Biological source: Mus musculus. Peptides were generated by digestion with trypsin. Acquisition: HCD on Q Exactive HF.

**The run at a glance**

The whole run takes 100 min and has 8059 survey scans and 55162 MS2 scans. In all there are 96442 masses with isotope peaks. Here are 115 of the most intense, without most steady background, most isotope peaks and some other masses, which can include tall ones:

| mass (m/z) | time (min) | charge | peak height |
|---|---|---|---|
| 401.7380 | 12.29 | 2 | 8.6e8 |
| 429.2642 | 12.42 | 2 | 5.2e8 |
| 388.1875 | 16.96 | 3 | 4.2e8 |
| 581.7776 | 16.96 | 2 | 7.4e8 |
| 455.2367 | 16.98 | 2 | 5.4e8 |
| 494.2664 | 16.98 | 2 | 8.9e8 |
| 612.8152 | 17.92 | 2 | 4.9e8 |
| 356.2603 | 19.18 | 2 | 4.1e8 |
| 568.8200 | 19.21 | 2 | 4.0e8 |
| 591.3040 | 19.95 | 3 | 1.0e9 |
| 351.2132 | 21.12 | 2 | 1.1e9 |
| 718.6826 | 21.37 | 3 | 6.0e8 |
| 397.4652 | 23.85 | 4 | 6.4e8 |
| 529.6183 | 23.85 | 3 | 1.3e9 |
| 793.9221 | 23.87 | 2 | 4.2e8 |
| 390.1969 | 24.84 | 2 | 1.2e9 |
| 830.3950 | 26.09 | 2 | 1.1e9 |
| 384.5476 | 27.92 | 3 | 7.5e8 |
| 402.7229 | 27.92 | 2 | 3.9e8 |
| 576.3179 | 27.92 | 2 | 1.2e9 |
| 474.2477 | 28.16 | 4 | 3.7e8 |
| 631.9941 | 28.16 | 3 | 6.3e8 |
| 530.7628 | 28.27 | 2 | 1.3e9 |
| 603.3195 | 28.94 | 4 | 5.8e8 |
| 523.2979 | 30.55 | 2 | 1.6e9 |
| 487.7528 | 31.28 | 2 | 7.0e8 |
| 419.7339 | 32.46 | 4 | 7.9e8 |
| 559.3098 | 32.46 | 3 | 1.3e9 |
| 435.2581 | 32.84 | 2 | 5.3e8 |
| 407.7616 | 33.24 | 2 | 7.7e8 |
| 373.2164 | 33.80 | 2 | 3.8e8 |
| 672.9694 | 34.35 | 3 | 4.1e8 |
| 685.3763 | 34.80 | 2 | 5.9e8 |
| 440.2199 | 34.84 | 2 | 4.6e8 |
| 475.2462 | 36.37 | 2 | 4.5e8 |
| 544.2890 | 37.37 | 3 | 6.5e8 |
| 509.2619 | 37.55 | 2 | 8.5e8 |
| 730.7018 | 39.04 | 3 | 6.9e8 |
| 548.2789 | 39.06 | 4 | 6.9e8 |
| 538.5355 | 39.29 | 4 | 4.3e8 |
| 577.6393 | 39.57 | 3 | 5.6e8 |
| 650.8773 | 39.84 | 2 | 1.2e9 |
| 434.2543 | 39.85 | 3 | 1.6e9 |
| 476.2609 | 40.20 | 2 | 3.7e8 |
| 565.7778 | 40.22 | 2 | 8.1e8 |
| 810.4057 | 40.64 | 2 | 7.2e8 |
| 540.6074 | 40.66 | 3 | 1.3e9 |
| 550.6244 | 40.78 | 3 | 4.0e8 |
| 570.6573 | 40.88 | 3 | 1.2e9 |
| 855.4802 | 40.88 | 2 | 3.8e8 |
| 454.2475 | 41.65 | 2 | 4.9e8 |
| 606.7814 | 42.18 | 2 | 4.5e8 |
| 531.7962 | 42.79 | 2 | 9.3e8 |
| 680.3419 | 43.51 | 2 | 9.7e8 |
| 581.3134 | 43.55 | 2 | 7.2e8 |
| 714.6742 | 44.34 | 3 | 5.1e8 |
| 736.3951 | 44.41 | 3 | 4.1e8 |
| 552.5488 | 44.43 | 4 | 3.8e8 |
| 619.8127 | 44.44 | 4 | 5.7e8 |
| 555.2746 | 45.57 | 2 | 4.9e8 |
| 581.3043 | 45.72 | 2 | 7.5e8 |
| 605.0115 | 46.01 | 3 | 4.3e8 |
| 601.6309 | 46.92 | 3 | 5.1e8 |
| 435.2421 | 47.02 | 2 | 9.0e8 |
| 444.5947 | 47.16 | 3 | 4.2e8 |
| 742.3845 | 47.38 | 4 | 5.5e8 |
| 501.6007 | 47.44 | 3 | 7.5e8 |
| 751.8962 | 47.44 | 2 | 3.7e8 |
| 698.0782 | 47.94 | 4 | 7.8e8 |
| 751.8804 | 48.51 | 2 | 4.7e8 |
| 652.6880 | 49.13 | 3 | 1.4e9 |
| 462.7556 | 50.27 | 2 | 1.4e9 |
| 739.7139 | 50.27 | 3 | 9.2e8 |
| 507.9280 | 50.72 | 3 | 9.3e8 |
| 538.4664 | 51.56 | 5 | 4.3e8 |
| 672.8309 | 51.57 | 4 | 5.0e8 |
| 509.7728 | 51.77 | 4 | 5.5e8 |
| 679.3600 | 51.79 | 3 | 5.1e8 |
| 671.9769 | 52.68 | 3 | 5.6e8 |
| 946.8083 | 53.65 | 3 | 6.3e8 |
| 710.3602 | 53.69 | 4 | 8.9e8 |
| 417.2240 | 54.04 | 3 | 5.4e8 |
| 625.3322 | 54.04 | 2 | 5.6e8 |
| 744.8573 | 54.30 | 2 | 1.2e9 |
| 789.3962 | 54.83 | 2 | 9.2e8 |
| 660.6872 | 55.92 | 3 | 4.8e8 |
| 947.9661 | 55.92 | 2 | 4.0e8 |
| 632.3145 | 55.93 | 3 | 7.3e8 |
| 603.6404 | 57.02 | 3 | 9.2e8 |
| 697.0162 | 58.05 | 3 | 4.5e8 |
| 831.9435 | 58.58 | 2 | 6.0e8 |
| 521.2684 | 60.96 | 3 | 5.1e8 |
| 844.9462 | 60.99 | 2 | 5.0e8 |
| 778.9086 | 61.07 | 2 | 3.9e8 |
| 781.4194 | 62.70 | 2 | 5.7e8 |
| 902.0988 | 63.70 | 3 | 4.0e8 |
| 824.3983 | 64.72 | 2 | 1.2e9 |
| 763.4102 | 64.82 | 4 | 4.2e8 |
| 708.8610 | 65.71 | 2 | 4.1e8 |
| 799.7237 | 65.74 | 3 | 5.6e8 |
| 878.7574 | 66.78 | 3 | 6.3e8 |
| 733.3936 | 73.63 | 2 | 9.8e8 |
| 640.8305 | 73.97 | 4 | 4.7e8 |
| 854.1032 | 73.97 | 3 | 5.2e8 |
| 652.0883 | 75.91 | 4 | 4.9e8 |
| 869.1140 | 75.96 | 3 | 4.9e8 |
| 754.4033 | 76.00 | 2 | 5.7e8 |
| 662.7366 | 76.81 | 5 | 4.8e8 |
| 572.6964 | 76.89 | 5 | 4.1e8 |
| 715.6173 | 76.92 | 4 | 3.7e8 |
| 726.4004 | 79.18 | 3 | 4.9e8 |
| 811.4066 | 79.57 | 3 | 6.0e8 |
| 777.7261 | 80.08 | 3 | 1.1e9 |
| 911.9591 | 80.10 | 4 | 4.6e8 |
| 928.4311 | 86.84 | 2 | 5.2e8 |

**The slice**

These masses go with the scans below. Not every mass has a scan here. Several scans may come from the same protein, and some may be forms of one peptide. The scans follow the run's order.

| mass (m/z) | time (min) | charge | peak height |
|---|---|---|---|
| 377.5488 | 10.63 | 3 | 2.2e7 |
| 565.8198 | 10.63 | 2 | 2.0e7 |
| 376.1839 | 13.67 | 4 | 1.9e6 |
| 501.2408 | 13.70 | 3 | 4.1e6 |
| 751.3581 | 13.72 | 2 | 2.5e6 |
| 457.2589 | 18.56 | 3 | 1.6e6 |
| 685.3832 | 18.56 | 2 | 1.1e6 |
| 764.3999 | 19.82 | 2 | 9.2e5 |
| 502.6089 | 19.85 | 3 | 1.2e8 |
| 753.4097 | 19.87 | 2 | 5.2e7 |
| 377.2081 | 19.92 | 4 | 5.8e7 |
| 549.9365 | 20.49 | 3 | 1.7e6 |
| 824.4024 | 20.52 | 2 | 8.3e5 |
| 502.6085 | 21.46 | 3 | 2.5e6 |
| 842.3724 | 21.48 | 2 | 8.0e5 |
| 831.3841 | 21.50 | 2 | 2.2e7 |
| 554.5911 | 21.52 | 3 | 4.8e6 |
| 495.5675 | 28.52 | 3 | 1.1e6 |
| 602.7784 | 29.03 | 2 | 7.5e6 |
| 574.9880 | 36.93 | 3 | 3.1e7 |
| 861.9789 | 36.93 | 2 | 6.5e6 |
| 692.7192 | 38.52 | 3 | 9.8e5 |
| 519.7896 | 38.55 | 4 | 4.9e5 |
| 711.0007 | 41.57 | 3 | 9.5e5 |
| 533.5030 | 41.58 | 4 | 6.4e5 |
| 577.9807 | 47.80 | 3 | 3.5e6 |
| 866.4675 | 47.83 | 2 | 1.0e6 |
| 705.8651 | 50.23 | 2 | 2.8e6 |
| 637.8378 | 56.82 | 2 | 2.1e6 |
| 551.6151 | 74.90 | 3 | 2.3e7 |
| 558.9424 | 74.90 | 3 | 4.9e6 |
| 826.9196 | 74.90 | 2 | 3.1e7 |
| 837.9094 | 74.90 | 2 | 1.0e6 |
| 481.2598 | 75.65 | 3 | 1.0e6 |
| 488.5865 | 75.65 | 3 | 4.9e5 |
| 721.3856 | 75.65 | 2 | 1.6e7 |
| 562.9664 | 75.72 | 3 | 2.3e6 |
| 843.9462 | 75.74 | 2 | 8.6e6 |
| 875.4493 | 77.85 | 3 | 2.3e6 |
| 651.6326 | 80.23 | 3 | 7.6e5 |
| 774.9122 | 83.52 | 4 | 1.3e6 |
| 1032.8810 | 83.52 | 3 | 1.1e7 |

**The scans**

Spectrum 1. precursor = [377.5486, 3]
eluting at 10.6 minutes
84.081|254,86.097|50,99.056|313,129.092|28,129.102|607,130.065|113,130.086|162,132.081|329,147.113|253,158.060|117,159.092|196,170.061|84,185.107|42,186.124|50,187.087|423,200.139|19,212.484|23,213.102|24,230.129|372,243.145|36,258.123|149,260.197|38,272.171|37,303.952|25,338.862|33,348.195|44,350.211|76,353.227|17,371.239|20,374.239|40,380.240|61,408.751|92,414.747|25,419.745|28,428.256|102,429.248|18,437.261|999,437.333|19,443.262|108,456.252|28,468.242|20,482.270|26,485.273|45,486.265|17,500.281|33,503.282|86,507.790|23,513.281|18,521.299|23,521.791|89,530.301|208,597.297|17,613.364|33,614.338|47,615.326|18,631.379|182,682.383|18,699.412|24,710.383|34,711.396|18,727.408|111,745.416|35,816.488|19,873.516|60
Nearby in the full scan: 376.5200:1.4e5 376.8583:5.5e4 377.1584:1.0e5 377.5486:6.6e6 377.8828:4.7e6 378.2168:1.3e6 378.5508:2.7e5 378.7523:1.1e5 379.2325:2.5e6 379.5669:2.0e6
Labelled peaks: 84.081 K-NH3 immonium, 86.097 L/I immonium, 129.102 y1-H2O, 130.086 y1-NH3, 147.113 y1, 159.092 W immonium, 186.124 int GK, 230.129 a2, 243.145 int GGK, 258.123 b2, 260.197 y2, 371.239 int GGKK, 374.239 y3, 380.240 y6++, 408.751 y7++, 428.256 y8-H2O++, 437.261 y8++, 443.262 int GKKE, 485.273 y4-H2O, 500.281 int KKEN, 503.282 y4, 521.299 y9-H2O++, 521.791 y9-NH3++, 530.301 y9++, 613.364 y5-H2O, 631.379 y5, 816.488 y7, 873.516 y8
Peptide candidates:
1. AWGGKKENLK (confidence 99%)
From: Fructose-bisphosphate aldolase A (Aldoa, P05064)

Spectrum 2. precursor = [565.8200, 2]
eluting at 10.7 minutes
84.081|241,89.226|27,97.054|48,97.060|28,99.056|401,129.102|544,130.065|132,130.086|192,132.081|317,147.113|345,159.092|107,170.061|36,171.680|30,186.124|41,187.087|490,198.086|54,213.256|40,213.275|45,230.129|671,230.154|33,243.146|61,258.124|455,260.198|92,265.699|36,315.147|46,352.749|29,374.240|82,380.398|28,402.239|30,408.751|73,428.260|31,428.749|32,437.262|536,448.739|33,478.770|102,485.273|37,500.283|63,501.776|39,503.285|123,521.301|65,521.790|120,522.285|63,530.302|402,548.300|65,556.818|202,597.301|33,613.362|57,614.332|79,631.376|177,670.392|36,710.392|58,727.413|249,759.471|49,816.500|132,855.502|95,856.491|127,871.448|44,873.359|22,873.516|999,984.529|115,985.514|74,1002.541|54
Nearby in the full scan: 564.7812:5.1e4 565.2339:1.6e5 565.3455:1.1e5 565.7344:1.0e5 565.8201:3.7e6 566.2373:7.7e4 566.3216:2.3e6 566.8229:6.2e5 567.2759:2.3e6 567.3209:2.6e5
Same neutral mass as scan 1, at another charge and at about the same time. Shared peaks include that scan's y3, y4, y5, y7, y7++, y8, y8++ and y9++.
Labelled peaks: 84.081 K-NH3 immonium, 129.102 y1-H2O, 130.086 y1-NH3, 147.113 y1, 159.092 W immonium, 186.124 int GK, 230.129 a2, 243.146 int GGK, 258.124 b2, 260.198 y2, 315.147 b3, 374.240 y3, 408.751 y7++, 428.260 y8-H2O++, 428.749 y8-NH3++, 437.262 y8++, 485.273 y4-H2O, 500.283 int KKEN, 503.285 y4, 521.301 y9-H2O++, 521.790 y9-NH3++, 530.302 y9++, 556.818 precursor-H2O++, 613.362 y5-H2O, 631.376 y5, 759.471 y6, 816.500 y7, 855.502 y8-H2O, 856.491 y8-NH3, 871.448 b8, 873.516 y8, 984.529 b9
Peptide candidates:
1. AWGGKKENLK (confidence 99%)
From: Fructose-bisphosphate aldolase A (Aldoa, P05064)

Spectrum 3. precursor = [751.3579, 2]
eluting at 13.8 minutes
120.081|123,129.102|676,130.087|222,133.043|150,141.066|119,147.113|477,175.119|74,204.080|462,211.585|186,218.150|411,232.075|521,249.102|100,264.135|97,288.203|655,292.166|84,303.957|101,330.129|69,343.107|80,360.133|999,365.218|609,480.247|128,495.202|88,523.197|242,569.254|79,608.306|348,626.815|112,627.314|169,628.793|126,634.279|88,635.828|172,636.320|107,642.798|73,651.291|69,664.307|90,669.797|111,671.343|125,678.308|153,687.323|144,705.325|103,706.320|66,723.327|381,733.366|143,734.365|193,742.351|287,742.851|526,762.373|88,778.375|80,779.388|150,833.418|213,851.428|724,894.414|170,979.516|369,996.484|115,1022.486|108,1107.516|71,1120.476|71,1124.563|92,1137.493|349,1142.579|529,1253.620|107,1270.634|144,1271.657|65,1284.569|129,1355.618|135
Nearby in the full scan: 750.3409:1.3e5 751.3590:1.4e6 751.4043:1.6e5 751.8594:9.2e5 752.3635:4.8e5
Labelled peaks: 120.081 F immonium, 129.102 y1-H2O, 130.087 y1-NH3, 133.043 a1, 147.113 y1, 204.080 a2, 218.150 y2, 232.075 b2, 292.166 int YK, 343.107 b3-NH3, 360.133 b3, 365.218 y3, 480.247 y4, 495.202 a4, 523.197 b4, 569.254 b10++, 608.306 y6, 626.815 y11-H2O++, 627.314 y11-NH3++, 634.279 b11-NH3++, 635.828 y11++, 642.798 b11++, 651.291 b5, 669.797 b12-NH3++, 671.343 y12++, 678.308 b12++, 705.325 y7-H2O, 723.327 y7, 742.351 precursor-H2O++, 742.851 precursor-NH3++, 779.388 b6, 833.418 y8-H2O, 851.428 y8, 894.414 b7, 979.516 y9, 1022.486 b9, 1120.476 b10-NH3, 1124.563 y10-H2O, 1137.493 b10, 1142.579 y10, 1253.620 y11-NH3, 1270.634 y11, 1284.569 b11, 1355.618 b12
Peptide candidates:
1. C[Carbamidomethyl]AQYKKDGADFAK (confidence 99%)
From: Fructose-bisphosphate aldolase A (Aldoa, P05064) (or a close relative)

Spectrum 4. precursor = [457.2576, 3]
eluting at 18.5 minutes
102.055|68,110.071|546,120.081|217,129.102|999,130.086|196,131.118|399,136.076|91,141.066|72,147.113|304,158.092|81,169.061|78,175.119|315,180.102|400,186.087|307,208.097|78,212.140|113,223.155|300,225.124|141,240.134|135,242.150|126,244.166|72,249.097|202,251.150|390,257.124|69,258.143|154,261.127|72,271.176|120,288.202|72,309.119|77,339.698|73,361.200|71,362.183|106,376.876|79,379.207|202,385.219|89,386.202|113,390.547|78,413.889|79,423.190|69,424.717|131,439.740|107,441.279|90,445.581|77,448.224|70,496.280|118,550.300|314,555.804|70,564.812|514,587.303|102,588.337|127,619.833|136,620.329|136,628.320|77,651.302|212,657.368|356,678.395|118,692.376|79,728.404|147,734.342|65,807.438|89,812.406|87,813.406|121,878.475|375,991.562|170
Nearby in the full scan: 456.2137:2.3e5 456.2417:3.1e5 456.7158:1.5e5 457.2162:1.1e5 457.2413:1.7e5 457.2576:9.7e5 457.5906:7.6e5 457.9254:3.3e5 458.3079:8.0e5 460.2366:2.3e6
Labelled peaks: 102.055 E immonium, 110.071 H immonium, 120.081 F immonium, 129.102 y1-H2O, 130.086 y1-NH3, 147.113 y1, 223.155 int HL-CO, 225.124 b2-NH3, 242.150 b2, 251.150 int HL, 257.124 int QQ, 258.143 y2-NH3, 339.698 y5++, 361.200 b3-H2O, 362.183 b3-NH3, 376.876 y9+++, 379.207 b3, 385.219 y3-H2O, 386.202 y3-NH3, 439.740 y7++, 496.280 y8++, 550.300 y4, 555.804 y9-H2O++, 564.812 y9++, 619.833 y10-H2O++, 620.329 y10-NH3++, 678.395 y5, 692.376 b6, 807.438 y6, 878.475 y7, 991.562 y8
Peptide candidates:
1. LQHLAEKFQQK (confidence 99%)
From: Alpha-actinin-3 (Actn3, O88990)

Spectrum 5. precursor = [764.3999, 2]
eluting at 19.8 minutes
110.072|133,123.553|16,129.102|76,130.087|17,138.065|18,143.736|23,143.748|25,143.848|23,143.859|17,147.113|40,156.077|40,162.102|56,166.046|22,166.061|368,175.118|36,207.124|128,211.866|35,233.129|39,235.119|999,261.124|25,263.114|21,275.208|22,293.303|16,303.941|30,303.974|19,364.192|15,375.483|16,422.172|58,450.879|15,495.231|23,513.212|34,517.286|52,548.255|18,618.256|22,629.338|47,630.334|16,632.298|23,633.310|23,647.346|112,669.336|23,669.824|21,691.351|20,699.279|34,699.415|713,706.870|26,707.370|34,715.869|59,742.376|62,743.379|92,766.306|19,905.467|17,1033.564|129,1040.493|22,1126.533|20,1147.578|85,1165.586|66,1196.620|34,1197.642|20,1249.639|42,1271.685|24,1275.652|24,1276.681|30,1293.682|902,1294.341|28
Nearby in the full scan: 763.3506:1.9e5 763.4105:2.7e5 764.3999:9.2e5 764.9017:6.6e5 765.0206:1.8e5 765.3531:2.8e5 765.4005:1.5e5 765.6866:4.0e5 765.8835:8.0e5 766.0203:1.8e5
Labelled peaks: 110.072 H immonium, 129.102 y1-H2O, 130.087 y1-NH3, 147.113 y1, 207.124 a2, 233.129 int PY-CO, 235.119 b2, 261.124 int PY, 275.208 y2, 495.231 b4, 517.286 y9++, 647.346 y11++, 691.351 b12++, 706.870 y12-H2O++, 707.370 y12-H2O++ 13C, 715.869 y12++, 1033.564 y9, 1196.620 y10, 1293.682 y11
Peptide candidates:
1. PHPYPALTPEQKK plus a sodium ion in place of a proton (+21.982 Da), site not determined (confidence 90%)
From: Fructose-bisphosphate aldolase A (Aldoa, P05064)

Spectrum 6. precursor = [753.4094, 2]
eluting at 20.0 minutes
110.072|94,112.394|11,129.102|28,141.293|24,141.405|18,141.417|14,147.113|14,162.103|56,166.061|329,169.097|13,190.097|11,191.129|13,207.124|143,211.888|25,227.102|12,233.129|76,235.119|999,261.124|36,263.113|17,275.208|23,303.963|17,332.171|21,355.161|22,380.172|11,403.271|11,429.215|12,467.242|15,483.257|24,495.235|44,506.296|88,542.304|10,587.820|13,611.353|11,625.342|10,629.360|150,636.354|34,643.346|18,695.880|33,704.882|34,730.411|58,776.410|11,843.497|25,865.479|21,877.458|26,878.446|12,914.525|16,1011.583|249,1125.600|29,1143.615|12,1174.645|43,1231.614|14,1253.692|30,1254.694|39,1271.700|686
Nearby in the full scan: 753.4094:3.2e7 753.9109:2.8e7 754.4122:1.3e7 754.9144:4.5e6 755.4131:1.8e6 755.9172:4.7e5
Against scan 5, this peptide measures about 21.98 Da lighter. Recurring here: scan 5's b2, b4, y1 and y2. Moved by the same mass, divided by the ion's charge: scan 5's y9 to 1011.583, y9++ to 506.296, y10 to 1174.645, y11 to 1271.700, y11++ to 636.354.
Labelled peaks: 110.072 H immonium, 129.102 y1-H2O, 147.113 y1, 169.097 int PA, 207.124 a2, 227.102 int PE, 233.129 int PY-CO, 235.119 b2, 261.124 int PY, 275.208 y2, 332.171 b3, 355.161 int PEQ, 403.271 y3, 429.215 int PYPA, 467.242 a4, 483.257 int PEQK, 495.235 b4, 506.296 y9++, 611.353 y5-H2O, 629.360 y5, 636.354 y11++, 643.346 int PYPALT, 695.880 y12-H2O++, 704.882 y12++, 730.411 y6, 776.410 b7, 843.497 y7, 877.458 b8, 914.525 y8, 1011.583 y9, 1174.645 y10, 1231.614 b11, 1253.692 y11-H2O, 1254.694 y11-H2O 13C, 1271.700 y11
Peptide candidates:
1. PHPYPALTPEQKK (confidence 99%)
From: Fructose-bisphosphate aldolase A (Aldoa, P05064)

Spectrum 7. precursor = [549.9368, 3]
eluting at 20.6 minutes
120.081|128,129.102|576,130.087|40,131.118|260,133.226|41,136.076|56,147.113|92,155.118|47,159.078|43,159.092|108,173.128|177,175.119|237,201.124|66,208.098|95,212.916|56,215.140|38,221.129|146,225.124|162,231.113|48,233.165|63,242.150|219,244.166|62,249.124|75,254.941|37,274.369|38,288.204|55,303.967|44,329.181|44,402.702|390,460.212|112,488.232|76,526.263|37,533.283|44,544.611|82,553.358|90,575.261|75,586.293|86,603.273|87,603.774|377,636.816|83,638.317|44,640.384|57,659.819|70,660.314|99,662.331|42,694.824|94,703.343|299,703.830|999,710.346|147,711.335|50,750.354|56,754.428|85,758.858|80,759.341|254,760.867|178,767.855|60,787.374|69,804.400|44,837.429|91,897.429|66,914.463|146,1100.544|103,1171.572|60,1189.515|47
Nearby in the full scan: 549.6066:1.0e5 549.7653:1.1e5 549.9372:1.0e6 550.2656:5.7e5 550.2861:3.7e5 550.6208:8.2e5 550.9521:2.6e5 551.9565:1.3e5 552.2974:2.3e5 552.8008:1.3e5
Labelled peaks: 159.078 int GT, 173.128 int SI-CO, 175.119 y1, 201.124 int SI, 225.124 b2-NH3, 242.150 b2, 329.181 b3, 402.702 y6++, 460.212 y7++, 575.261 y9++, 603.774 y10++, 660.314 y11++, 694.824 y12-H2O++, 703.343 y5, 703.830 y12++, 758.858 y13-H2O++, 759.341 y13-NH3++, 767.855 y13++, 787.374 y6-NH3, 804.400 y6, 1189.515 y10-NH3
Peptide candidates:
1. LQSIGTEN[Deamidated]TEENRR (confidence 99%)
From: Fructose-bisphosphate aldolase A (Aldoa, P05064)

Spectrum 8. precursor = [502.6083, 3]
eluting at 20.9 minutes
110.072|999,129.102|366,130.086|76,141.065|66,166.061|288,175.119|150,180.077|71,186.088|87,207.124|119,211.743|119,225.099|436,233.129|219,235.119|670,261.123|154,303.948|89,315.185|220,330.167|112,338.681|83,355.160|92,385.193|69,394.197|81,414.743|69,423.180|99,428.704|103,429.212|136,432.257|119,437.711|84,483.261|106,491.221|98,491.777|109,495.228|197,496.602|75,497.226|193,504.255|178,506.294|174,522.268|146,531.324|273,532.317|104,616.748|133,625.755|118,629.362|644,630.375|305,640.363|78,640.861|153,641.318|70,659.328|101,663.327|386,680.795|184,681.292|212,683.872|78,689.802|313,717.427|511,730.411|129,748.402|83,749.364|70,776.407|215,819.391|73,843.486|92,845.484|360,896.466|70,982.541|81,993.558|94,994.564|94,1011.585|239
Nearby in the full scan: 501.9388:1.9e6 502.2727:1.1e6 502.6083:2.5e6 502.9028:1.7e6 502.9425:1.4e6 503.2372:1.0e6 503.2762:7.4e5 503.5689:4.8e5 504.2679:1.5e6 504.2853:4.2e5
The same neutral mass as scan 6, at another charge. Shared peaks include scan 6's b2, b4, b7, y5, y6, y7, y9 and y9++.
Labelled peaks: 110.072 H immonium, 129.102 y1-H2O, 130.086 y1-NH3, 207.124 a2, 235.119 b2, 315.185 y5++, 355.160 int PEQ, 429.212 int PYPA, 495.228 b4, 496.602 precursor-H2O+++, 506.294 y9++, 532.317 y4, 629.362 y5, 663.327 b6, 730.411 y6, 776.407 b7, 843.486 y7, 993.558 y9-H2O, 994.564 y9-NH3, 1011.585 y9
Peptide candidates:
1. PHPYPALTPEQKK (confidence 99%)
From: Fructose-bisphosphate aldolase A (Aldoa, P05064)
Another precursor seems to contribute: HSPSIHQSVVAVSR, charge 3, m/z 501.94; its peaks: 175.119 y1, 225.099 b2, 432.257 y4, 522.268 b5, 531.324 y5, 659.328 b6, 717.427 y7, 845.484 y8, 982.541 y9

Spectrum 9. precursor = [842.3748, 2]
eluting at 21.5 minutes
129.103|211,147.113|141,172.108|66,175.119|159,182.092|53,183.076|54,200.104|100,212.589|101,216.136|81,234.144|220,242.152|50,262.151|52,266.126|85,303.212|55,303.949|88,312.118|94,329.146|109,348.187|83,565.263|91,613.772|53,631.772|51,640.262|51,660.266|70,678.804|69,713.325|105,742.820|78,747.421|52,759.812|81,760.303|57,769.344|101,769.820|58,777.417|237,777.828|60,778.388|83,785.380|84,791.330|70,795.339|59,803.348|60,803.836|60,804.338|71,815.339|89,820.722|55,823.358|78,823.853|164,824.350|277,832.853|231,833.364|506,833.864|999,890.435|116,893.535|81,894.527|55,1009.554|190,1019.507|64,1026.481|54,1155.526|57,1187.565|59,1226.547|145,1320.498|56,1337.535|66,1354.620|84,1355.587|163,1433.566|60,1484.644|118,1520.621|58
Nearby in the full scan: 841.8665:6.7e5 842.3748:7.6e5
Labelled peaks: 129.103 y1-H2O, 147.113 y1, 172.108 a2, 182.092 b2-H2O, 183.076 b2-NH3, 200.104 b2, 216.136 y2-H2O, 234.144 y2, 312.118 b3-NH3, 329.146 b3, 640.262 b6-H2O, 742.820 y13++, 769.344 y14-H2O++, 769.820 y14-NH3++, 833.364 precursor-H2O++, 833.864 precursor-NH3++, 1026.481 y9, 1155.526 y10, 1226.547 y11, 1320.498 b12-NH3, 1337.535 b12, 1355.587 y12, 1433.566 b13-NH3, 1484.644 y13, 1520.621 b14-NH3
Peptide candidates:
1. QAEEAEEQANTNLSK plus a sodium ion in place of a proton (+21.982 Da), site not determined (confidence 90%)
From: Myosin-7 (Myh7, Q91Z83) (or a close relative)

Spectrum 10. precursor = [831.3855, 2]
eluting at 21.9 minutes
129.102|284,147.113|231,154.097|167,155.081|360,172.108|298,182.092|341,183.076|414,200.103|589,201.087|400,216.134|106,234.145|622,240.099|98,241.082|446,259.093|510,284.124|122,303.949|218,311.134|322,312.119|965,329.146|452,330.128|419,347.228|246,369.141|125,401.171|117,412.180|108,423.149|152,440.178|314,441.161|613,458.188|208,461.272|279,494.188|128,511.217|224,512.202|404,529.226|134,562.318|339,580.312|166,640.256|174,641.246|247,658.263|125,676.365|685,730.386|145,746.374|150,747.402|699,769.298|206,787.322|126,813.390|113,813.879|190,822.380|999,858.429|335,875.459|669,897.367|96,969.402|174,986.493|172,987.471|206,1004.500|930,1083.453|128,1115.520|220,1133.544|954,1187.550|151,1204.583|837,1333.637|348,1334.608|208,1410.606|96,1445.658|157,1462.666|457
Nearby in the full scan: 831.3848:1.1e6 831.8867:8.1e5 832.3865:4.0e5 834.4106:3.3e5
Compared with scan 9, the neutral mass is about 21.98 Da lighter. Recurring here: that scan's b2, b3, y1 and y2. Shifted by that mass: that scan's y9 to 1004.500, y10 to 1133.544, y11 to 1204.583, y12 to 1333.637, y13 to 1462.666.
Labelled peaks: 129.102 y1-H2O, 147.113 y1, 172.108 a2, 182.092 b2-H2O, 183.076 b2-NH3, 200.103 b2, 201.087 int AE, 216.134 y2-H2O, 234.145 y2, 241.082 int EE-H2O, 259.093 int EE, 311.134 b3-H2O, 312.119 b3-NH3, 329.146 b3, 330.128 int AEE, 347.228 y3, 440.178 b4-H2O, 441.161 b4-NH3, 458.188 b4, 461.272 y4, 511.217 b5-H2O, 512.202 b5-NH3, 529.226 b5, 562.318 y5, 640.256 b6-H2O, 641.246 b6-NH3, 658.263 b6, 676.365 y6, 747.402 y7, 769.298 b7-H2O, 822.380 precursor-H2O++, 858.429 y8-NH3, 875.459 y8, 897.367 b8-H2O, 986.493 y9-H2O, 987.471 y9-NH3, 1004.500 y9, 1133.544 y10, 1187.550 y11-NH3, 1204.583 y11, 1333.637 y12, 1410.606 b13-H2O, 1462.666 y13
Peptide candidates:
1. QAEEAEEQANTNLSK (confidence 99%)
From: Myosin-7 (Myh7, Q91Z83) (or a close relative)

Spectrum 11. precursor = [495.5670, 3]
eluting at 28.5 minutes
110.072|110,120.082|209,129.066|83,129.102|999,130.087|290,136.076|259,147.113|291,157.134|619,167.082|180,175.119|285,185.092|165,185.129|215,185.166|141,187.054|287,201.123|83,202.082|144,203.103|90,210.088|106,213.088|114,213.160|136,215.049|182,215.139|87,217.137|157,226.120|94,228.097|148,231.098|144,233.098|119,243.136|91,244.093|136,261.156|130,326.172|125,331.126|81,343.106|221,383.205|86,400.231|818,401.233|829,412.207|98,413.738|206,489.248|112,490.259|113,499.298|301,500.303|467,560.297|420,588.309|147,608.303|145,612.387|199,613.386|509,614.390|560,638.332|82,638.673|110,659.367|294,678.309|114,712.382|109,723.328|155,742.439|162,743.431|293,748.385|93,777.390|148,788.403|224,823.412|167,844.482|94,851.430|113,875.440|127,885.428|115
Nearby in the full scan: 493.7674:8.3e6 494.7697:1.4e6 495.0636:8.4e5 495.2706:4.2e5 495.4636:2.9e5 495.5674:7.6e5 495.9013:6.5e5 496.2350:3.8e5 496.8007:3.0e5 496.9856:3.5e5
Labelled peaks: 120.082 F immonium, 129.102 y1-H2O, 130.087 y1-NH3, 136.076 Y immonium, 147.113 y1, 201.123 y2-NH3, 343.106 b3, 490.259 y9++, 608.303 y6, 723.328 y7, 851.430 y8
Peptide candidates:
1. C[Carbamidomethyl]AQ[Ammonia-loss]YKKDGADFAK (confidence 35%)
From: Fructose-bisphosphate aldolase A (Aldoa, P05064) (or a close relative), if the peptide is right

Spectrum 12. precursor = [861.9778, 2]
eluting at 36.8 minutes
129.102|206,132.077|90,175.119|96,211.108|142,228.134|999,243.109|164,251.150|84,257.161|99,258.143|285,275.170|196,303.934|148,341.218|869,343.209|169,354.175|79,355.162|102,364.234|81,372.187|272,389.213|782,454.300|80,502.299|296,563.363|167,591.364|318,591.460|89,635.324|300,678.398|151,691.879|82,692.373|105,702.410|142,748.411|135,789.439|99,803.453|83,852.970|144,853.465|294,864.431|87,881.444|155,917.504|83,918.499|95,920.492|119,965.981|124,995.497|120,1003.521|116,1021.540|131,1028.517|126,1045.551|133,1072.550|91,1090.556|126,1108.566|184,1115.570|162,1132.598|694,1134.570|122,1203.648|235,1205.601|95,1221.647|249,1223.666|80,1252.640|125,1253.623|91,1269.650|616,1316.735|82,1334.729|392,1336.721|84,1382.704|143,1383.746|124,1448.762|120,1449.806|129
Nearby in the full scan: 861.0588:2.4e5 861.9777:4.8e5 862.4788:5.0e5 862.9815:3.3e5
Labelled peaks: 129.102 y1-H2O, 211.108 b2-NH3, 228.134 b2, 243.109 int QN, 251.150 int LH, 257.161 y2-H2O, 258.143 y2-NH3, 275.170 y2, 341.218 b3, 364.234 int LLH, 372.187 y3-NH3, 389.213 y3, 454.300 b4, 502.299 y4, 563.363 a5, 591.364 b5, 635.324 y11++, 678.398 b6, 691.879 y12++, 702.410 y6, 748.411 y13++, 789.439 b7-NH3, 803.453 y7, 852.970 precursor-H2O++, 853.465 precursor-NH3++, 917.504 y8, 920.492 b8, 1003.521 b9-H2O, 1021.540 b9, 1028.517 y9-NH3, 1045.551 y9, 1090.556 b10-H2O, 1108.566 b10, 1115.570 y10-NH3, 1132.598 y10, 1203.648 b11-H2O, 1221.647 b11, 1252.640 y11-NH3, 1269.650 y11, 1316.735 b12-H2O, 1334.729 b12, 1448.762 b13
Peptide candidates:
1. VQLLHSQNTSLINQK (confidence 99%)
From: Myosin-7 (Myh7, Q91Z83) (or a close relative)

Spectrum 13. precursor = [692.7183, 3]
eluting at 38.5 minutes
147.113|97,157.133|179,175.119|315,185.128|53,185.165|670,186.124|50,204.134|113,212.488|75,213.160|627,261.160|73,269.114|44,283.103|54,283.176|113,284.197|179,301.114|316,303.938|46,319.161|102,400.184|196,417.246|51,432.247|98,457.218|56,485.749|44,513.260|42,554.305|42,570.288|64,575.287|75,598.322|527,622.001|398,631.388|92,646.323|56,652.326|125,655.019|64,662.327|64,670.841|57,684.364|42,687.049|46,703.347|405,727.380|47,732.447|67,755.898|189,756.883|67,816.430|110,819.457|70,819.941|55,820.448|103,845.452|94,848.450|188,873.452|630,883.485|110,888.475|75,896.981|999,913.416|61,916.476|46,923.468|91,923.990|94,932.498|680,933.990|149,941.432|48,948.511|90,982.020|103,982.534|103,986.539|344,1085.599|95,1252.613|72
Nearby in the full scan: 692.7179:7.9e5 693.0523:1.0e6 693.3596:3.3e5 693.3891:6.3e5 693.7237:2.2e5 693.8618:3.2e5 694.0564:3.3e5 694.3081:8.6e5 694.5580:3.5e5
Labelled peaks: 157.133 int LA-CO, 175.119 y1, 185.128 int LA, 185.165 a2, 186.124 int GK, 213.160 b2, 283.176 int PGK, 284.197 b3, 598.322 y18+++, 622.001 y19+++, 631.388 y6, 655.019 y20+++, 662.327 y13-NH3++, 670.841 y13++, 687.049 precursor-NH3+++, 727.380 y14++, 755.898 y15++, 819.941 y16++, 820.448 y16++ 13C, 848.450 y17++, 888.475 y18-NH3++, 896.981 y18++, 923.990 y19-NH3++, 932.498 y19++, 948.511 y9, 982.020 y20++
Peptide candidates:
1. IVAPGKGILAADESTGSIAKR + a sodium ion in place of a proton (+21.982 Da) (site open) (confidence 90%)
From: Fructose-bisphosphate aldolase A (Aldoa, P05064)

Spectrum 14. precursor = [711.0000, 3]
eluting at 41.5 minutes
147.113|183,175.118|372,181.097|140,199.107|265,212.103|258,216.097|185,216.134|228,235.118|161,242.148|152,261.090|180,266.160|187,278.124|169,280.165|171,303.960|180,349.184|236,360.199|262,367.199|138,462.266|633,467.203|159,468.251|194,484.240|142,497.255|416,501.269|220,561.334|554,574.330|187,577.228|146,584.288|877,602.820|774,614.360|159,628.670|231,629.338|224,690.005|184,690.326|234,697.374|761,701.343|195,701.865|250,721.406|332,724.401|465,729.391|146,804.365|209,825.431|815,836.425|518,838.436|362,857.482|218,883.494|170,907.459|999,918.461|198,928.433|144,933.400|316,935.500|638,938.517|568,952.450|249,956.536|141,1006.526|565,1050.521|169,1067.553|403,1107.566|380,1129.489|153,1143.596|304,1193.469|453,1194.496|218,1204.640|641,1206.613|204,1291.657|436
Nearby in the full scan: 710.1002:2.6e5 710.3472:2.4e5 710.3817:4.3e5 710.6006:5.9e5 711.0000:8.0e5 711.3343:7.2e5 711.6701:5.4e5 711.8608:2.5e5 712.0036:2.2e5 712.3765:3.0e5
Labelled peaks: 175.118 y1, 349.184 y6++, 360.199 y3, 467.203 b8++, 497.255 y4, 577.228 b5, 584.288 y5, 697.374 y6, 804.365 b7, 825.431 y7, 928.433 y16++, 933.400 b8, 938.517 y8, 1050.521 y9-NH3, 1067.553 y9, 1129.489 b10-CH4SO, 1193.469 b10
Peptide candidates:
1. KM[Oxidation]EGDLNEMEIQLSHANR (confidence 99%)
From: Myosin-7 (Myh7, Q91Z83)

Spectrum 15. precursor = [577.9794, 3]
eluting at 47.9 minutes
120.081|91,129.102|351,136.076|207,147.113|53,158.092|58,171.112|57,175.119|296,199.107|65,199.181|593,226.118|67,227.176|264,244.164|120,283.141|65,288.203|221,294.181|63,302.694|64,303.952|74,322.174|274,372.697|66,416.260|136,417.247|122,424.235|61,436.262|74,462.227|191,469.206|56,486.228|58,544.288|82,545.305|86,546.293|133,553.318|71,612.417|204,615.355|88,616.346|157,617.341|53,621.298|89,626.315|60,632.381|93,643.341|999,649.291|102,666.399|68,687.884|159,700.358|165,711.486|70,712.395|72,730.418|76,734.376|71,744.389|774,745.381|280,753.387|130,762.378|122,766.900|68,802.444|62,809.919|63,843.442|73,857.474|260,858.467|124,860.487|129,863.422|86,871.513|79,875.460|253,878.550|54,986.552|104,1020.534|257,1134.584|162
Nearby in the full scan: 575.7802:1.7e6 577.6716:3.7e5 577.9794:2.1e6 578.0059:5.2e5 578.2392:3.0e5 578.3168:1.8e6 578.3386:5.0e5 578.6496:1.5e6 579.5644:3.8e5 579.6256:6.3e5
Labelled peaks: 136.076 Y immonium, 158.092 y1-NH3, 171.112 int TP-CO, 175.119 y1, 199.107 int TP, 199.181 a2, 227.176 b2, 288.203 y2, 322.174 y5++, 372.697 y6++, 417.247 y3, 545.305 b10++, 546.293 y4, 626.315 y5-NH3, 643.341 y5, 712.395 b7, 744.389 y6, 753.387 y13++, 809.919 y14++, 857.474 y7, 875.460 b8, 1020.534 y8, 1134.584 y9
Peptide candidates:
1. ILAGDKNYITPEELR (confidence 99%)
From: Alpha-actinin-3 (Actn3, O88990)

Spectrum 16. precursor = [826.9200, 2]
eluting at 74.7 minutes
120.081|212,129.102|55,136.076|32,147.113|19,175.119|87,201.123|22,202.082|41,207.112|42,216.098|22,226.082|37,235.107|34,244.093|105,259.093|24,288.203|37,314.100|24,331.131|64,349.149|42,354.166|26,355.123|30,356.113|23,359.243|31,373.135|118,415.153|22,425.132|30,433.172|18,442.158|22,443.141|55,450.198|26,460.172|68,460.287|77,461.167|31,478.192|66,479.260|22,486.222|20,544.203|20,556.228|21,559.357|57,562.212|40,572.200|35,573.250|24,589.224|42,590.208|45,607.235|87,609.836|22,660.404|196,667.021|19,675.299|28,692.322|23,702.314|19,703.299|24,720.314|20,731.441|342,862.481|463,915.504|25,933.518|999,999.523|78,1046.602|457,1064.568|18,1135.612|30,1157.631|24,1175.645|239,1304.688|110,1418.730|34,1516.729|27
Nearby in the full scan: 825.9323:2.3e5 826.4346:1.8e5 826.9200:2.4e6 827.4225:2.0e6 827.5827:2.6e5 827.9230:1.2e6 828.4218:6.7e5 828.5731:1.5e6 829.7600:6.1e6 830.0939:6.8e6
Labelled peaks: 120.081 F immonium, 175.119 y1, 201.123 int TV, 202.082 int SN, 207.112 a2, 216.098 int NE-CO, 226.082 int NE-H2O, 235.107 b2, 244.093 int NE, 259.093 int EE, 288.203 y2, 349.149 b3, 355.123 int NEE-H2O, 359.243 y3, 373.135 int NEE, 450.198 a4, 460.287 y4, 461.167 b4-NH3, 478.192 b4, 486.222 int NEEI, 559.357 y5, 589.224 b5-H2O, 590.208 b5-NH3, 607.235 b5, 660.404 y6, 692.322 a6, 702.314 b6-H2O, 703.299 b6-NH3, 720.314 b6, 731.441 y7, 862.481 y8, 915.504 y9-H2O, 933.518 y9, 1046.602 y10, 1157.631 y11-H2O, 1175.645 y11, 1304.688 y12, 1418.730 y13
Peptide candidates:
1. FSNEEIAMATVTALR (confidence 99%)
From: Fructose-bisphosphate aldolase A (Aldoa, P05064)

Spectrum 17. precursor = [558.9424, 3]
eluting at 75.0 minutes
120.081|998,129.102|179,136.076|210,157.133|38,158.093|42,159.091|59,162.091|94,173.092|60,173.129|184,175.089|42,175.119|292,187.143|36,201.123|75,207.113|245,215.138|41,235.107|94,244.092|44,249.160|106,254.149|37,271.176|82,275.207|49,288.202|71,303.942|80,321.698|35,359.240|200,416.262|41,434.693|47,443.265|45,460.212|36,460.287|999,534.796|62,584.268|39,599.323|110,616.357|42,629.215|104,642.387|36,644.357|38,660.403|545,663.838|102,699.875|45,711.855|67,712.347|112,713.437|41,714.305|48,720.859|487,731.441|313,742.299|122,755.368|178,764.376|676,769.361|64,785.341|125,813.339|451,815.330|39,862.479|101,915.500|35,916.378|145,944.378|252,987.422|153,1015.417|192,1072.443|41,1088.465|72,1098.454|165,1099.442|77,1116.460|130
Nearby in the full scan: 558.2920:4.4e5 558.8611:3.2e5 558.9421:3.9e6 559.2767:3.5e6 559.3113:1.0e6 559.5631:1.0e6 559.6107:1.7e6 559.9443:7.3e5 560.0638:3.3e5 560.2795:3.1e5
Relative to scan 16, this peptide measures about 21.98 Da heavier. Recurring here: scan 16's b2, y1, y2, y3, y4, y6, y7 and y8. Moved by the same mass: that scan's b5 to 629.215, b6 to 742.299.
Labelled peaks: 120.081 F immonium, 158.093 y1-NH3, 173.092 int AT, 173.129 int TV-CO, 175.119 y1, 201.123 int TV, 207.113 a2, 235.107 b2, 244.092 int NE, 271.176 y2-NH3, 288.202 y2, 321.698 y6-H2O++, 359.240 y3, 443.265 y4-NH3, 460.287 y4, 599.323 y11++, 629.215 b5, 642.387 y6-H2O, 660.403 y6, 663.838 y12++, 711.855 y13-H2O++, 712.347 y13-NH3++, 714.305 a6, 720.859 y13++, 731.441 y7, 742.299 b6, 755.368 y14-H2O++, 764.376 y14++, 785.341 a7, 813.339 b7, 862.479 y8, 915.500 y9-H2O, 916.378 a8, 944.378 b8, 987.422 a9, 1015.417 b9, 1088.465 a10, 1098.454 b10-H2O, 1099.442 b10-NH3, 1116.460 b10
Peptide candidates:
1. FSNEEIAMATVTALR with a sodium ion in place of a proton (+21.982 Da); the site is not settled (confidence 90%)
From: Fructose-bisphosphate aldolase A (Aldoa, P05064)

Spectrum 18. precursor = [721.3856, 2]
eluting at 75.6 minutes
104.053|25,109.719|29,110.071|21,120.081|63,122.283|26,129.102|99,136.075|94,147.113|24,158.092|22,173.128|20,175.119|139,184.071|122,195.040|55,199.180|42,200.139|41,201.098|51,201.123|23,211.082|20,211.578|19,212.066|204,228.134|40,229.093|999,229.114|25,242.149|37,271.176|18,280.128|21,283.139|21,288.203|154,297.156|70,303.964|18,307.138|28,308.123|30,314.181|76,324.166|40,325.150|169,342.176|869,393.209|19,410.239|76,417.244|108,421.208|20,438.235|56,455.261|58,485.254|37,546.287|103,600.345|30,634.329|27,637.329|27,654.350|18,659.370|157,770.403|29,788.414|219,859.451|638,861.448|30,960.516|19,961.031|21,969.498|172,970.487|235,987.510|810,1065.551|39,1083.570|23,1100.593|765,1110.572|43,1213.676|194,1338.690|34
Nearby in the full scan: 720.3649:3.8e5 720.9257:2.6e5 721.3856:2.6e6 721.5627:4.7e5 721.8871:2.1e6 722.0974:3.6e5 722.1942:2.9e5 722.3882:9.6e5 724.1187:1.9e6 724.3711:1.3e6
Labelled peaks: 158.092 y1-NH3, 175.119 y1, 200.139 int NL-CO, 201.098 a2, 211.082 b2-H2O, 212.066 b2-NH3, 228.134 int NL, 229.093 b2, 242.149 int LQ, 271.176 y2-NH3, 288.203 y2, 314.181 a3, 324.166 b3-H2O, 325.150 b3-NH3, 342.176 b3, 417.244 y3, 438.235 b4-NH3, 455.261 b4, 485.254 y8-H2O++, 546.287 y4, 637.329 b6-NH3, 654.350 b6, 659.370 y5, 770.403 y6-H2O, 788.414 y6, 859.451 y7, 969.498 y8-H2O, 970.487 y8-NH3, 987.510 y8, 1083.570 y9-NH3, 1100.593 y9, 1213.676 y10
Peptide candidates:
1. NNLLQAELEELR (confidence 99%)
From: Myosin-7 (Myh7, Q91Z83) (or a close relative)

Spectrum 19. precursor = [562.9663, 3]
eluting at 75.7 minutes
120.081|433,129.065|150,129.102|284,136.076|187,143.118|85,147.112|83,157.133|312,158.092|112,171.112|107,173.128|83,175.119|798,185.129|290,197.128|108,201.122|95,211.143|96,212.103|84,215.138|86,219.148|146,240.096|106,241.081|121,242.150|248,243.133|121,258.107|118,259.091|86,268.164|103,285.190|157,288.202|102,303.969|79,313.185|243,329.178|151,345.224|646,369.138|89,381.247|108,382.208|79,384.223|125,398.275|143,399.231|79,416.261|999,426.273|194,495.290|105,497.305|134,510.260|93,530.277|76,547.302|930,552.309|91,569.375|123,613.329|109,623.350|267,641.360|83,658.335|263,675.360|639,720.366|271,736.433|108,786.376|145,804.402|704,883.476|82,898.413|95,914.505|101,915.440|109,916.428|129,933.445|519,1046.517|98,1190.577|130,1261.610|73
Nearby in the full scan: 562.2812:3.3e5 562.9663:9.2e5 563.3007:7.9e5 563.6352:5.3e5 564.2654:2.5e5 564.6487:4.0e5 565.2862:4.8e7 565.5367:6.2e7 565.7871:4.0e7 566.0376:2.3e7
Labelled peaks: 129.065 int AG, 143.118 int GL-CO, 157.133 a2, 158.092 y1-NH3, 171.112 int GL, 173.128 int SL-CO, 175.119 y1, 185.129 b2, 201.122 int SL, 215.138 int LE-CO, 240.096 int EQ-H2O, 241.081 int EE-H2O, 242.150 int AGL, 243.133 int LE, 258.107 int EQ, 259.091 int EE, 285.190 a4, 288.202 y2, 313.185 b4, 345.224 y3, 398.275 a5, 399.231 y4-NH3, 416.261 y4, 426.273 b5, 497.305 b6, 530.277 y5-NH3, 547.302 y5, 623.350 b8-H2O, 641.360 b8, 658.335 y6-NH3, 675.360 y6, 736.433 b9-H2O, 804.402 y7, 883.476 b10, 915.440 y8-H2O, 916.428 y8-NH3, 933.445 y8, 1046.517 y9, 1190.577 y11, 1261.610 y12
Peptide candidates:
1. LAAGLAGSLEEQMAGLR (confidence 99%)
From: Alpha-actinin-3 (Actn3, O88990)

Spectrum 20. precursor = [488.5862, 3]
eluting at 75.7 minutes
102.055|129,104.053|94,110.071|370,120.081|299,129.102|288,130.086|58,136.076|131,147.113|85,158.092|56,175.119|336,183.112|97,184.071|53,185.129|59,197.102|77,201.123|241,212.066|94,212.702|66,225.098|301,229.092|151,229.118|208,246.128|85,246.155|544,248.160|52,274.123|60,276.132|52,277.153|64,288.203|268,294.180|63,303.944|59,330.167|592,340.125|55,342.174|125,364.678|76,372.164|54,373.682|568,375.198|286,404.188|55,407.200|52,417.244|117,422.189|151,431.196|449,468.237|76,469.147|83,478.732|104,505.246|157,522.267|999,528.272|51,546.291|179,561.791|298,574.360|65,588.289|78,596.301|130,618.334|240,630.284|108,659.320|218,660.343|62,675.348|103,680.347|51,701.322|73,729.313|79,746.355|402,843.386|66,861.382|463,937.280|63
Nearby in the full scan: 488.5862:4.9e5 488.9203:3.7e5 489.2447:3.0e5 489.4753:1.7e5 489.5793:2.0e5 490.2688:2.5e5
Compared with scan 18, the neutral mass is about 21.98 Da heavier. Shared peaks include that scan's b2, b3, y1, y2, y3 and y4.
Labelled peaks: 102.055 E immonium, 158.092 y1-NH3, 175.119 y1, 212.066 b2-NH3, 229.092 b2, 288.203 y2, 342.174 b3, 417.244 y3, 505.246 y8++, 528.272 y4-H2O, 546.291 y4, 561.791 y9++, 618.334 y10++, 675.348 y11++
Peptide candidates:
1. NNLLQAELEELR with a sodium ion in place of a proton (+21.982 Da); the site is not settled (confidence 90%)
From: Myosin-7 (Myh7, Q91Z83) (or a close relative)

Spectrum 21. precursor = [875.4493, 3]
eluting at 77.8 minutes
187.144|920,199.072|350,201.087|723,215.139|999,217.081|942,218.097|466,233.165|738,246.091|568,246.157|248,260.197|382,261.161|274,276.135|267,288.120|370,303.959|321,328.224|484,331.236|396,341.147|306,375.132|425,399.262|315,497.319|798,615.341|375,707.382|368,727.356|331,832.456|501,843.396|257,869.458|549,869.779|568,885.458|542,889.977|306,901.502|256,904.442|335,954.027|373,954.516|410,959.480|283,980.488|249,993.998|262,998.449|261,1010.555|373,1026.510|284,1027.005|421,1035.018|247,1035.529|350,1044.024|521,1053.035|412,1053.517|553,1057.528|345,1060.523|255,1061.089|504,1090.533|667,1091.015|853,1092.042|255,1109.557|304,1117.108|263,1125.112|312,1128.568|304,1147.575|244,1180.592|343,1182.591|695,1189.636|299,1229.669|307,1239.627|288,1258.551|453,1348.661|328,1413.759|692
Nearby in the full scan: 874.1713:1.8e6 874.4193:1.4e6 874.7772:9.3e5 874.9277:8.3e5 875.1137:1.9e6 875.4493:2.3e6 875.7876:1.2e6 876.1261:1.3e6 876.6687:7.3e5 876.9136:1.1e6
Labelled peaks: 218.097 a2, 246.091 b2, 260.197 y2, 331.236 y3, 375.132 b3, 832.456 y14++, 869.458 precursor-NH3+++, 889.977 y15++, 901.502 y8, 954.027 y16++, 1010.555 y17++, 1026.510 b17++, 1027.005 b17++ 13C, 1061.089 y18++, 1090.533 b18++, 1125.112 y19++, 1182.591 b20++, 1189.636 y20++
Peptide candidates:
1. NMEQTIKDLQHRLDEAEQIALK selected as M+1 (confidence 80%)
2. NMEQ[Deamidated]TIKDLQHRLDEAEQIALK (confidence 5%)
From: Myosin-7 (Myh7, Q91Z83) (or a close relative)

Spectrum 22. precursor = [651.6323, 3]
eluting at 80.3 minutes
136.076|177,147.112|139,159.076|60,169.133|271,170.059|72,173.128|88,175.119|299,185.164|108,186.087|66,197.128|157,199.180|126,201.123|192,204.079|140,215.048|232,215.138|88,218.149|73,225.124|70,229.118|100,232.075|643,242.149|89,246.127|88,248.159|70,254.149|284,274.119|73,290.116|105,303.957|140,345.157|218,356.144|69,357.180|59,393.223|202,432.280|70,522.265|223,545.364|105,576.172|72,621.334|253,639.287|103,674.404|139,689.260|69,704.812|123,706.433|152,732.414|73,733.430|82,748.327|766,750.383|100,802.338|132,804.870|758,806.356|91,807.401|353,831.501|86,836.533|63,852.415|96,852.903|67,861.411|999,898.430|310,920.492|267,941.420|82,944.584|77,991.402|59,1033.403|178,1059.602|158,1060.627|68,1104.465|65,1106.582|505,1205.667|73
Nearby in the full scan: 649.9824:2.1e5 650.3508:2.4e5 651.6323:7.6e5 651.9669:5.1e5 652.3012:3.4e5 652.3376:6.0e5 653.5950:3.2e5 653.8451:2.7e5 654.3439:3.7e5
Labelled peaks: 136.076 Y immonium, 173.128 int IS-CO, 175.119 y1, 201.123 int IS, 204.079 a2, 229.118 int EV, 232.075 b2, 246.127 int C[Carbamidomethyl]L-CO, 274.119 int C[Carbamidomethyl]L, 345.157 b3, 393.223 y3, 522.265 y4, 621.334 y5, 639.287 y11++, 704.812 y12++, 748.327 y13++, 750.383 y6, 804.870 y14++, 807.401 y7, 852.415 y15-H2O++, 852.903 y15-NH3++, 861.411 y15++, 920.492 y8, 941.420 y16++, 1033.403 b9
Peptide candidates:
1. AC[Carbamidomethyl]LISMGYDLGEVEFAR with a sodium ion in place of a proton (+21.982 Da); the site is not settled (confidence 90%)
From: Alpha-actinin-3 (Actn3, O88990)

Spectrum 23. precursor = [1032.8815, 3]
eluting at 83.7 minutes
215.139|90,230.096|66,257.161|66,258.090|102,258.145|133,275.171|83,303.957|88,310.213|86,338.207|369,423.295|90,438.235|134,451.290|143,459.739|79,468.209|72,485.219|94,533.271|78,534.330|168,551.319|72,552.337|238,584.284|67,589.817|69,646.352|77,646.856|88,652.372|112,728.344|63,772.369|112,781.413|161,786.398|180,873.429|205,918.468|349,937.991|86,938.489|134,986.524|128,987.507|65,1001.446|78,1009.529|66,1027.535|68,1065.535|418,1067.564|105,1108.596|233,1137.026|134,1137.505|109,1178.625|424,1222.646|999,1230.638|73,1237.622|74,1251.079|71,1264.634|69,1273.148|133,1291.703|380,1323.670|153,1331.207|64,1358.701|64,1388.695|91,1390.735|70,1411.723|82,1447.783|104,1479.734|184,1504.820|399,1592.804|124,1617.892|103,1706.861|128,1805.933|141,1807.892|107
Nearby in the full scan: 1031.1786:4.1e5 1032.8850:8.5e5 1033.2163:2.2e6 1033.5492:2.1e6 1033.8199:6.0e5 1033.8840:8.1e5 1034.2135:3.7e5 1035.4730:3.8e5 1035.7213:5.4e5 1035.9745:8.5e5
Labelled peaks: 215.139 int LT, 230.096 int PC[Carbamidomethyl]-CO, 257.161 y2-H2O, 258.090 int PC[Carbamidomethyl], 258.145 y2-NH3, 275.171 y2, 310.213 a3, 338.207 b3, 423.295 a4, 438.235 y3, 451.290 b4, 459.739 y7++, 485.219 int NPC[Carbamidomethyl]I, 533.271 y8++, 534.330 b5-H2O, 551.319 y4, 552.337 b5, 584.284 int PC[Carbamidomethyl]IGGV, 589.817 y9++, 646.352 y10++, 646.856 y10++ 13C, 652.372 y5, 781.413 y6, 918.468 y7, 937.991 y16++, 938.489 y16++ 13C, 1009.529 b9, 1065.535 y8, 1108.596 b10, 1178.625 y9, 1222.646 b11, 1237.622 y21++, 1264.634 b23-H2O++, 1273.148 y22++, 1291.703 y10, 1323.670 y23++, 1411.723 b25++, 1447.783 y12, 1479.734 b13, 1504.820 y13, 1592.804 b14, 1617.892 y14, 1706.861 b16, 1805.933 b17
Peptide candidates:
1. [Gln->pyro-Glu]-QLLLTADDRVNPC[Carbamidomethyl]IGGVILFHETLYQK (confidence 99%)
From: Fructose-bisphosphate aldolase A (Aldoa, P05064)

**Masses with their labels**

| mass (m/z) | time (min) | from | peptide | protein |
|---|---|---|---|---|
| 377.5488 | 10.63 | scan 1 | AWGGKKENLK | Aldoa |
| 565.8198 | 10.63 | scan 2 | AWGGKKENLK | Aldoa |
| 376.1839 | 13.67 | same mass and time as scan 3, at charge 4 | C[Carbamidomethyl]AQYKKDGADFAK | Aldoa (or a close relative) |
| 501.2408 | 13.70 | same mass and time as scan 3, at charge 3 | C[Carbamidomethyl]AQYKKDGADFAK | Aldoa (or a close relative) |
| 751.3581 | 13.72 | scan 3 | C[Carbamidomethyl]AQYKKDGADFAK | Aldoa (or a close relative) |
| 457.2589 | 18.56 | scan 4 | LQHLAEKFQQK | Actn3 |
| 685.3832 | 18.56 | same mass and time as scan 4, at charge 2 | LQHLAEKFQQK | Actn3 |
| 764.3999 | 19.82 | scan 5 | PHPYPALTPEQKK with a sodium ion in place of a proton (+21.982 Da) (unlocalised) | Aldoa |
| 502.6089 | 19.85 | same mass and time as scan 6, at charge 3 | PHPYPALTPEQKK | Aldoa |
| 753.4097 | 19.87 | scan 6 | PHPYPALTPEQKK | Aldoa |
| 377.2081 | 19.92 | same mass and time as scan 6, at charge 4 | PHPYPALTPEQKK | Aldoa |
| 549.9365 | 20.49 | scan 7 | LQSIGTEN[Deamidated]TEENRR | Aldoa |
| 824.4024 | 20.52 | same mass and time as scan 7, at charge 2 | LQSIGTEN[Deamidated]TEENRR | Aldoa |
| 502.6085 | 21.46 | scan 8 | PHPYPALTPEQKK | Aldoa |
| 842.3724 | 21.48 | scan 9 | QAEEAEEQANTNLSK + a sodium ion in place of a proton (+21.982 Da) (site open) | Myh7 (or a close relative) |
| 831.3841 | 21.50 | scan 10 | QAEEAEEQANTNLSK | Myh7 (or a close relative) |
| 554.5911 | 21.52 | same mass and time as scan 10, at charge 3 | QAEEAEEQANTNLSK | Myh7 (or a close relative) |
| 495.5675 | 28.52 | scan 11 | C[Carbamidomethyl]AQ[Ammonia-loss]YKKDGADFAK (only a guess) | Aldoa (or a close relative), if the peptide is right |
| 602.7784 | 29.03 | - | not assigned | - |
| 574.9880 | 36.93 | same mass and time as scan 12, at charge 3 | VQLLHSQNTSLINQK | Myh7 (or a close relative) |
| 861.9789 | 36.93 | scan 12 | VQLLHSQNTSLINQK | Myh7 (or a close relative) |
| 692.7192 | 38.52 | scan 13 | IVAPGKGILAADESTGSIAKR and a sodium ion in place of a proton (+21.982 Da), position not fixed by the fragments | Aldoa |
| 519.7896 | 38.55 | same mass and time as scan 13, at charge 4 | IVAPGKGILAADESTGSIAKR, carrying a sodium ion in place of a proton (+21.982 Da) at an undetermined site | Aldoa |
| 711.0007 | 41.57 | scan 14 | KM[Oxidation]EGDLNEMEIQLSHANR | Myh7 |
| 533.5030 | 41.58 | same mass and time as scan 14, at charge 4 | KM[Oxidation]EGDLNEMEIQLSHANR | Myh7 |
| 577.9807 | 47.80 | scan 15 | ILAGDKNYITPEELR | Actn3 |
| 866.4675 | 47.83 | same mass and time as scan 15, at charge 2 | ILAGDKNYITPEELR | Actn3 |
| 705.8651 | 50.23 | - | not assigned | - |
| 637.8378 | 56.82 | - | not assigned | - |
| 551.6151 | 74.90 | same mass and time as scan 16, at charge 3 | FSNEEIAMATVTALR | Aldoa |
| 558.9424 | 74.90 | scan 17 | FSNEEIAMATVTALR with a sodium ion in place of a proton (+21.982 Da) (unlocalised) | Aldoa |
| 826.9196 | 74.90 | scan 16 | FSNEEIAMATVTALR | Aldoa |
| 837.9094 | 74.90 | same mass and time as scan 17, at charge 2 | FSNEEIAMATVTALR with a sodium ion in place of a proton (+21.982 Da); the site is not settled | Aldoa |
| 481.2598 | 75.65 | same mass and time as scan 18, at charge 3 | NNLLQAELEELR | Myh7 (or a close relative) |
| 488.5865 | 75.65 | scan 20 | NNLLQAELEELR with a sodium ion in place of a proton (+21.982 Da); the site is not settled | Myh7 (or a close relative) |
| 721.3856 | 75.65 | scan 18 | NNLLQAELEELR | Myh7 (or a close relative) |
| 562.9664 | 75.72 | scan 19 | LAAGLAGSLEEQMAGLR | Actn3 |
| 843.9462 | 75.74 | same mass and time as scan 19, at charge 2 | LAAGLAGSLEEQMAGLR | Actn3 |
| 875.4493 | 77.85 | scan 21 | NMEQTIKDLQHRLDEAEQIALK selected as M+1 (modification uncertain) | Myh7 (or a close relative) |
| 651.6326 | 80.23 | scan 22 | AC[Carbamidomethyl]LISMGYDLGEVEFAR with a sodium ion in place of a proton (+21.982 Da); the site is not settled | Actn3 |
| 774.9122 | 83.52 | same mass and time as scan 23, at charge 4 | [Gln->pyro-Glu]-QLLLTADDRVNPC[Carbamidomethyl]IGGVILFHETLYQK | Aldoa |
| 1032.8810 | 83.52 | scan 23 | [Gln->pyro-Glu]-QLLLTADDRVNPC[Carbamidomethyl]IGGVILFHETLYQK | Aldoa |

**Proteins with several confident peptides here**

- Scans 1, 2, 3, 5, 6, 7, 8, 13, 16, 17 and 23: 7 peptides of Fructose-bisphosphate aldolase A (Aldoa, P05064). These scans cover residues 2-14, 23-57, 61-87, 135-147, 244-258 and 313-322 of its 364 residues. 1 of the peptides could also come from a close relative. Scan 11 may belong here too.
- Scans 4, 15, 19 and 22: 4 peptides of Alpha-actinin-3 (Actn3, O88990). These scans cover residues 405-415, 669-685, 786-802 and 843-857 of its 900 residues.
- Scans 9, 10, 12, 14, 18, 20 and 21: 5 peptides of Myosin-7 (Myh7, Q91Z83). These scans cover residues 1617-1634, 1678-1689, 1713-1727, 1785-1806 and 1881-1895 of its 1935 residues. 4 of the peptides could also come from a close relative.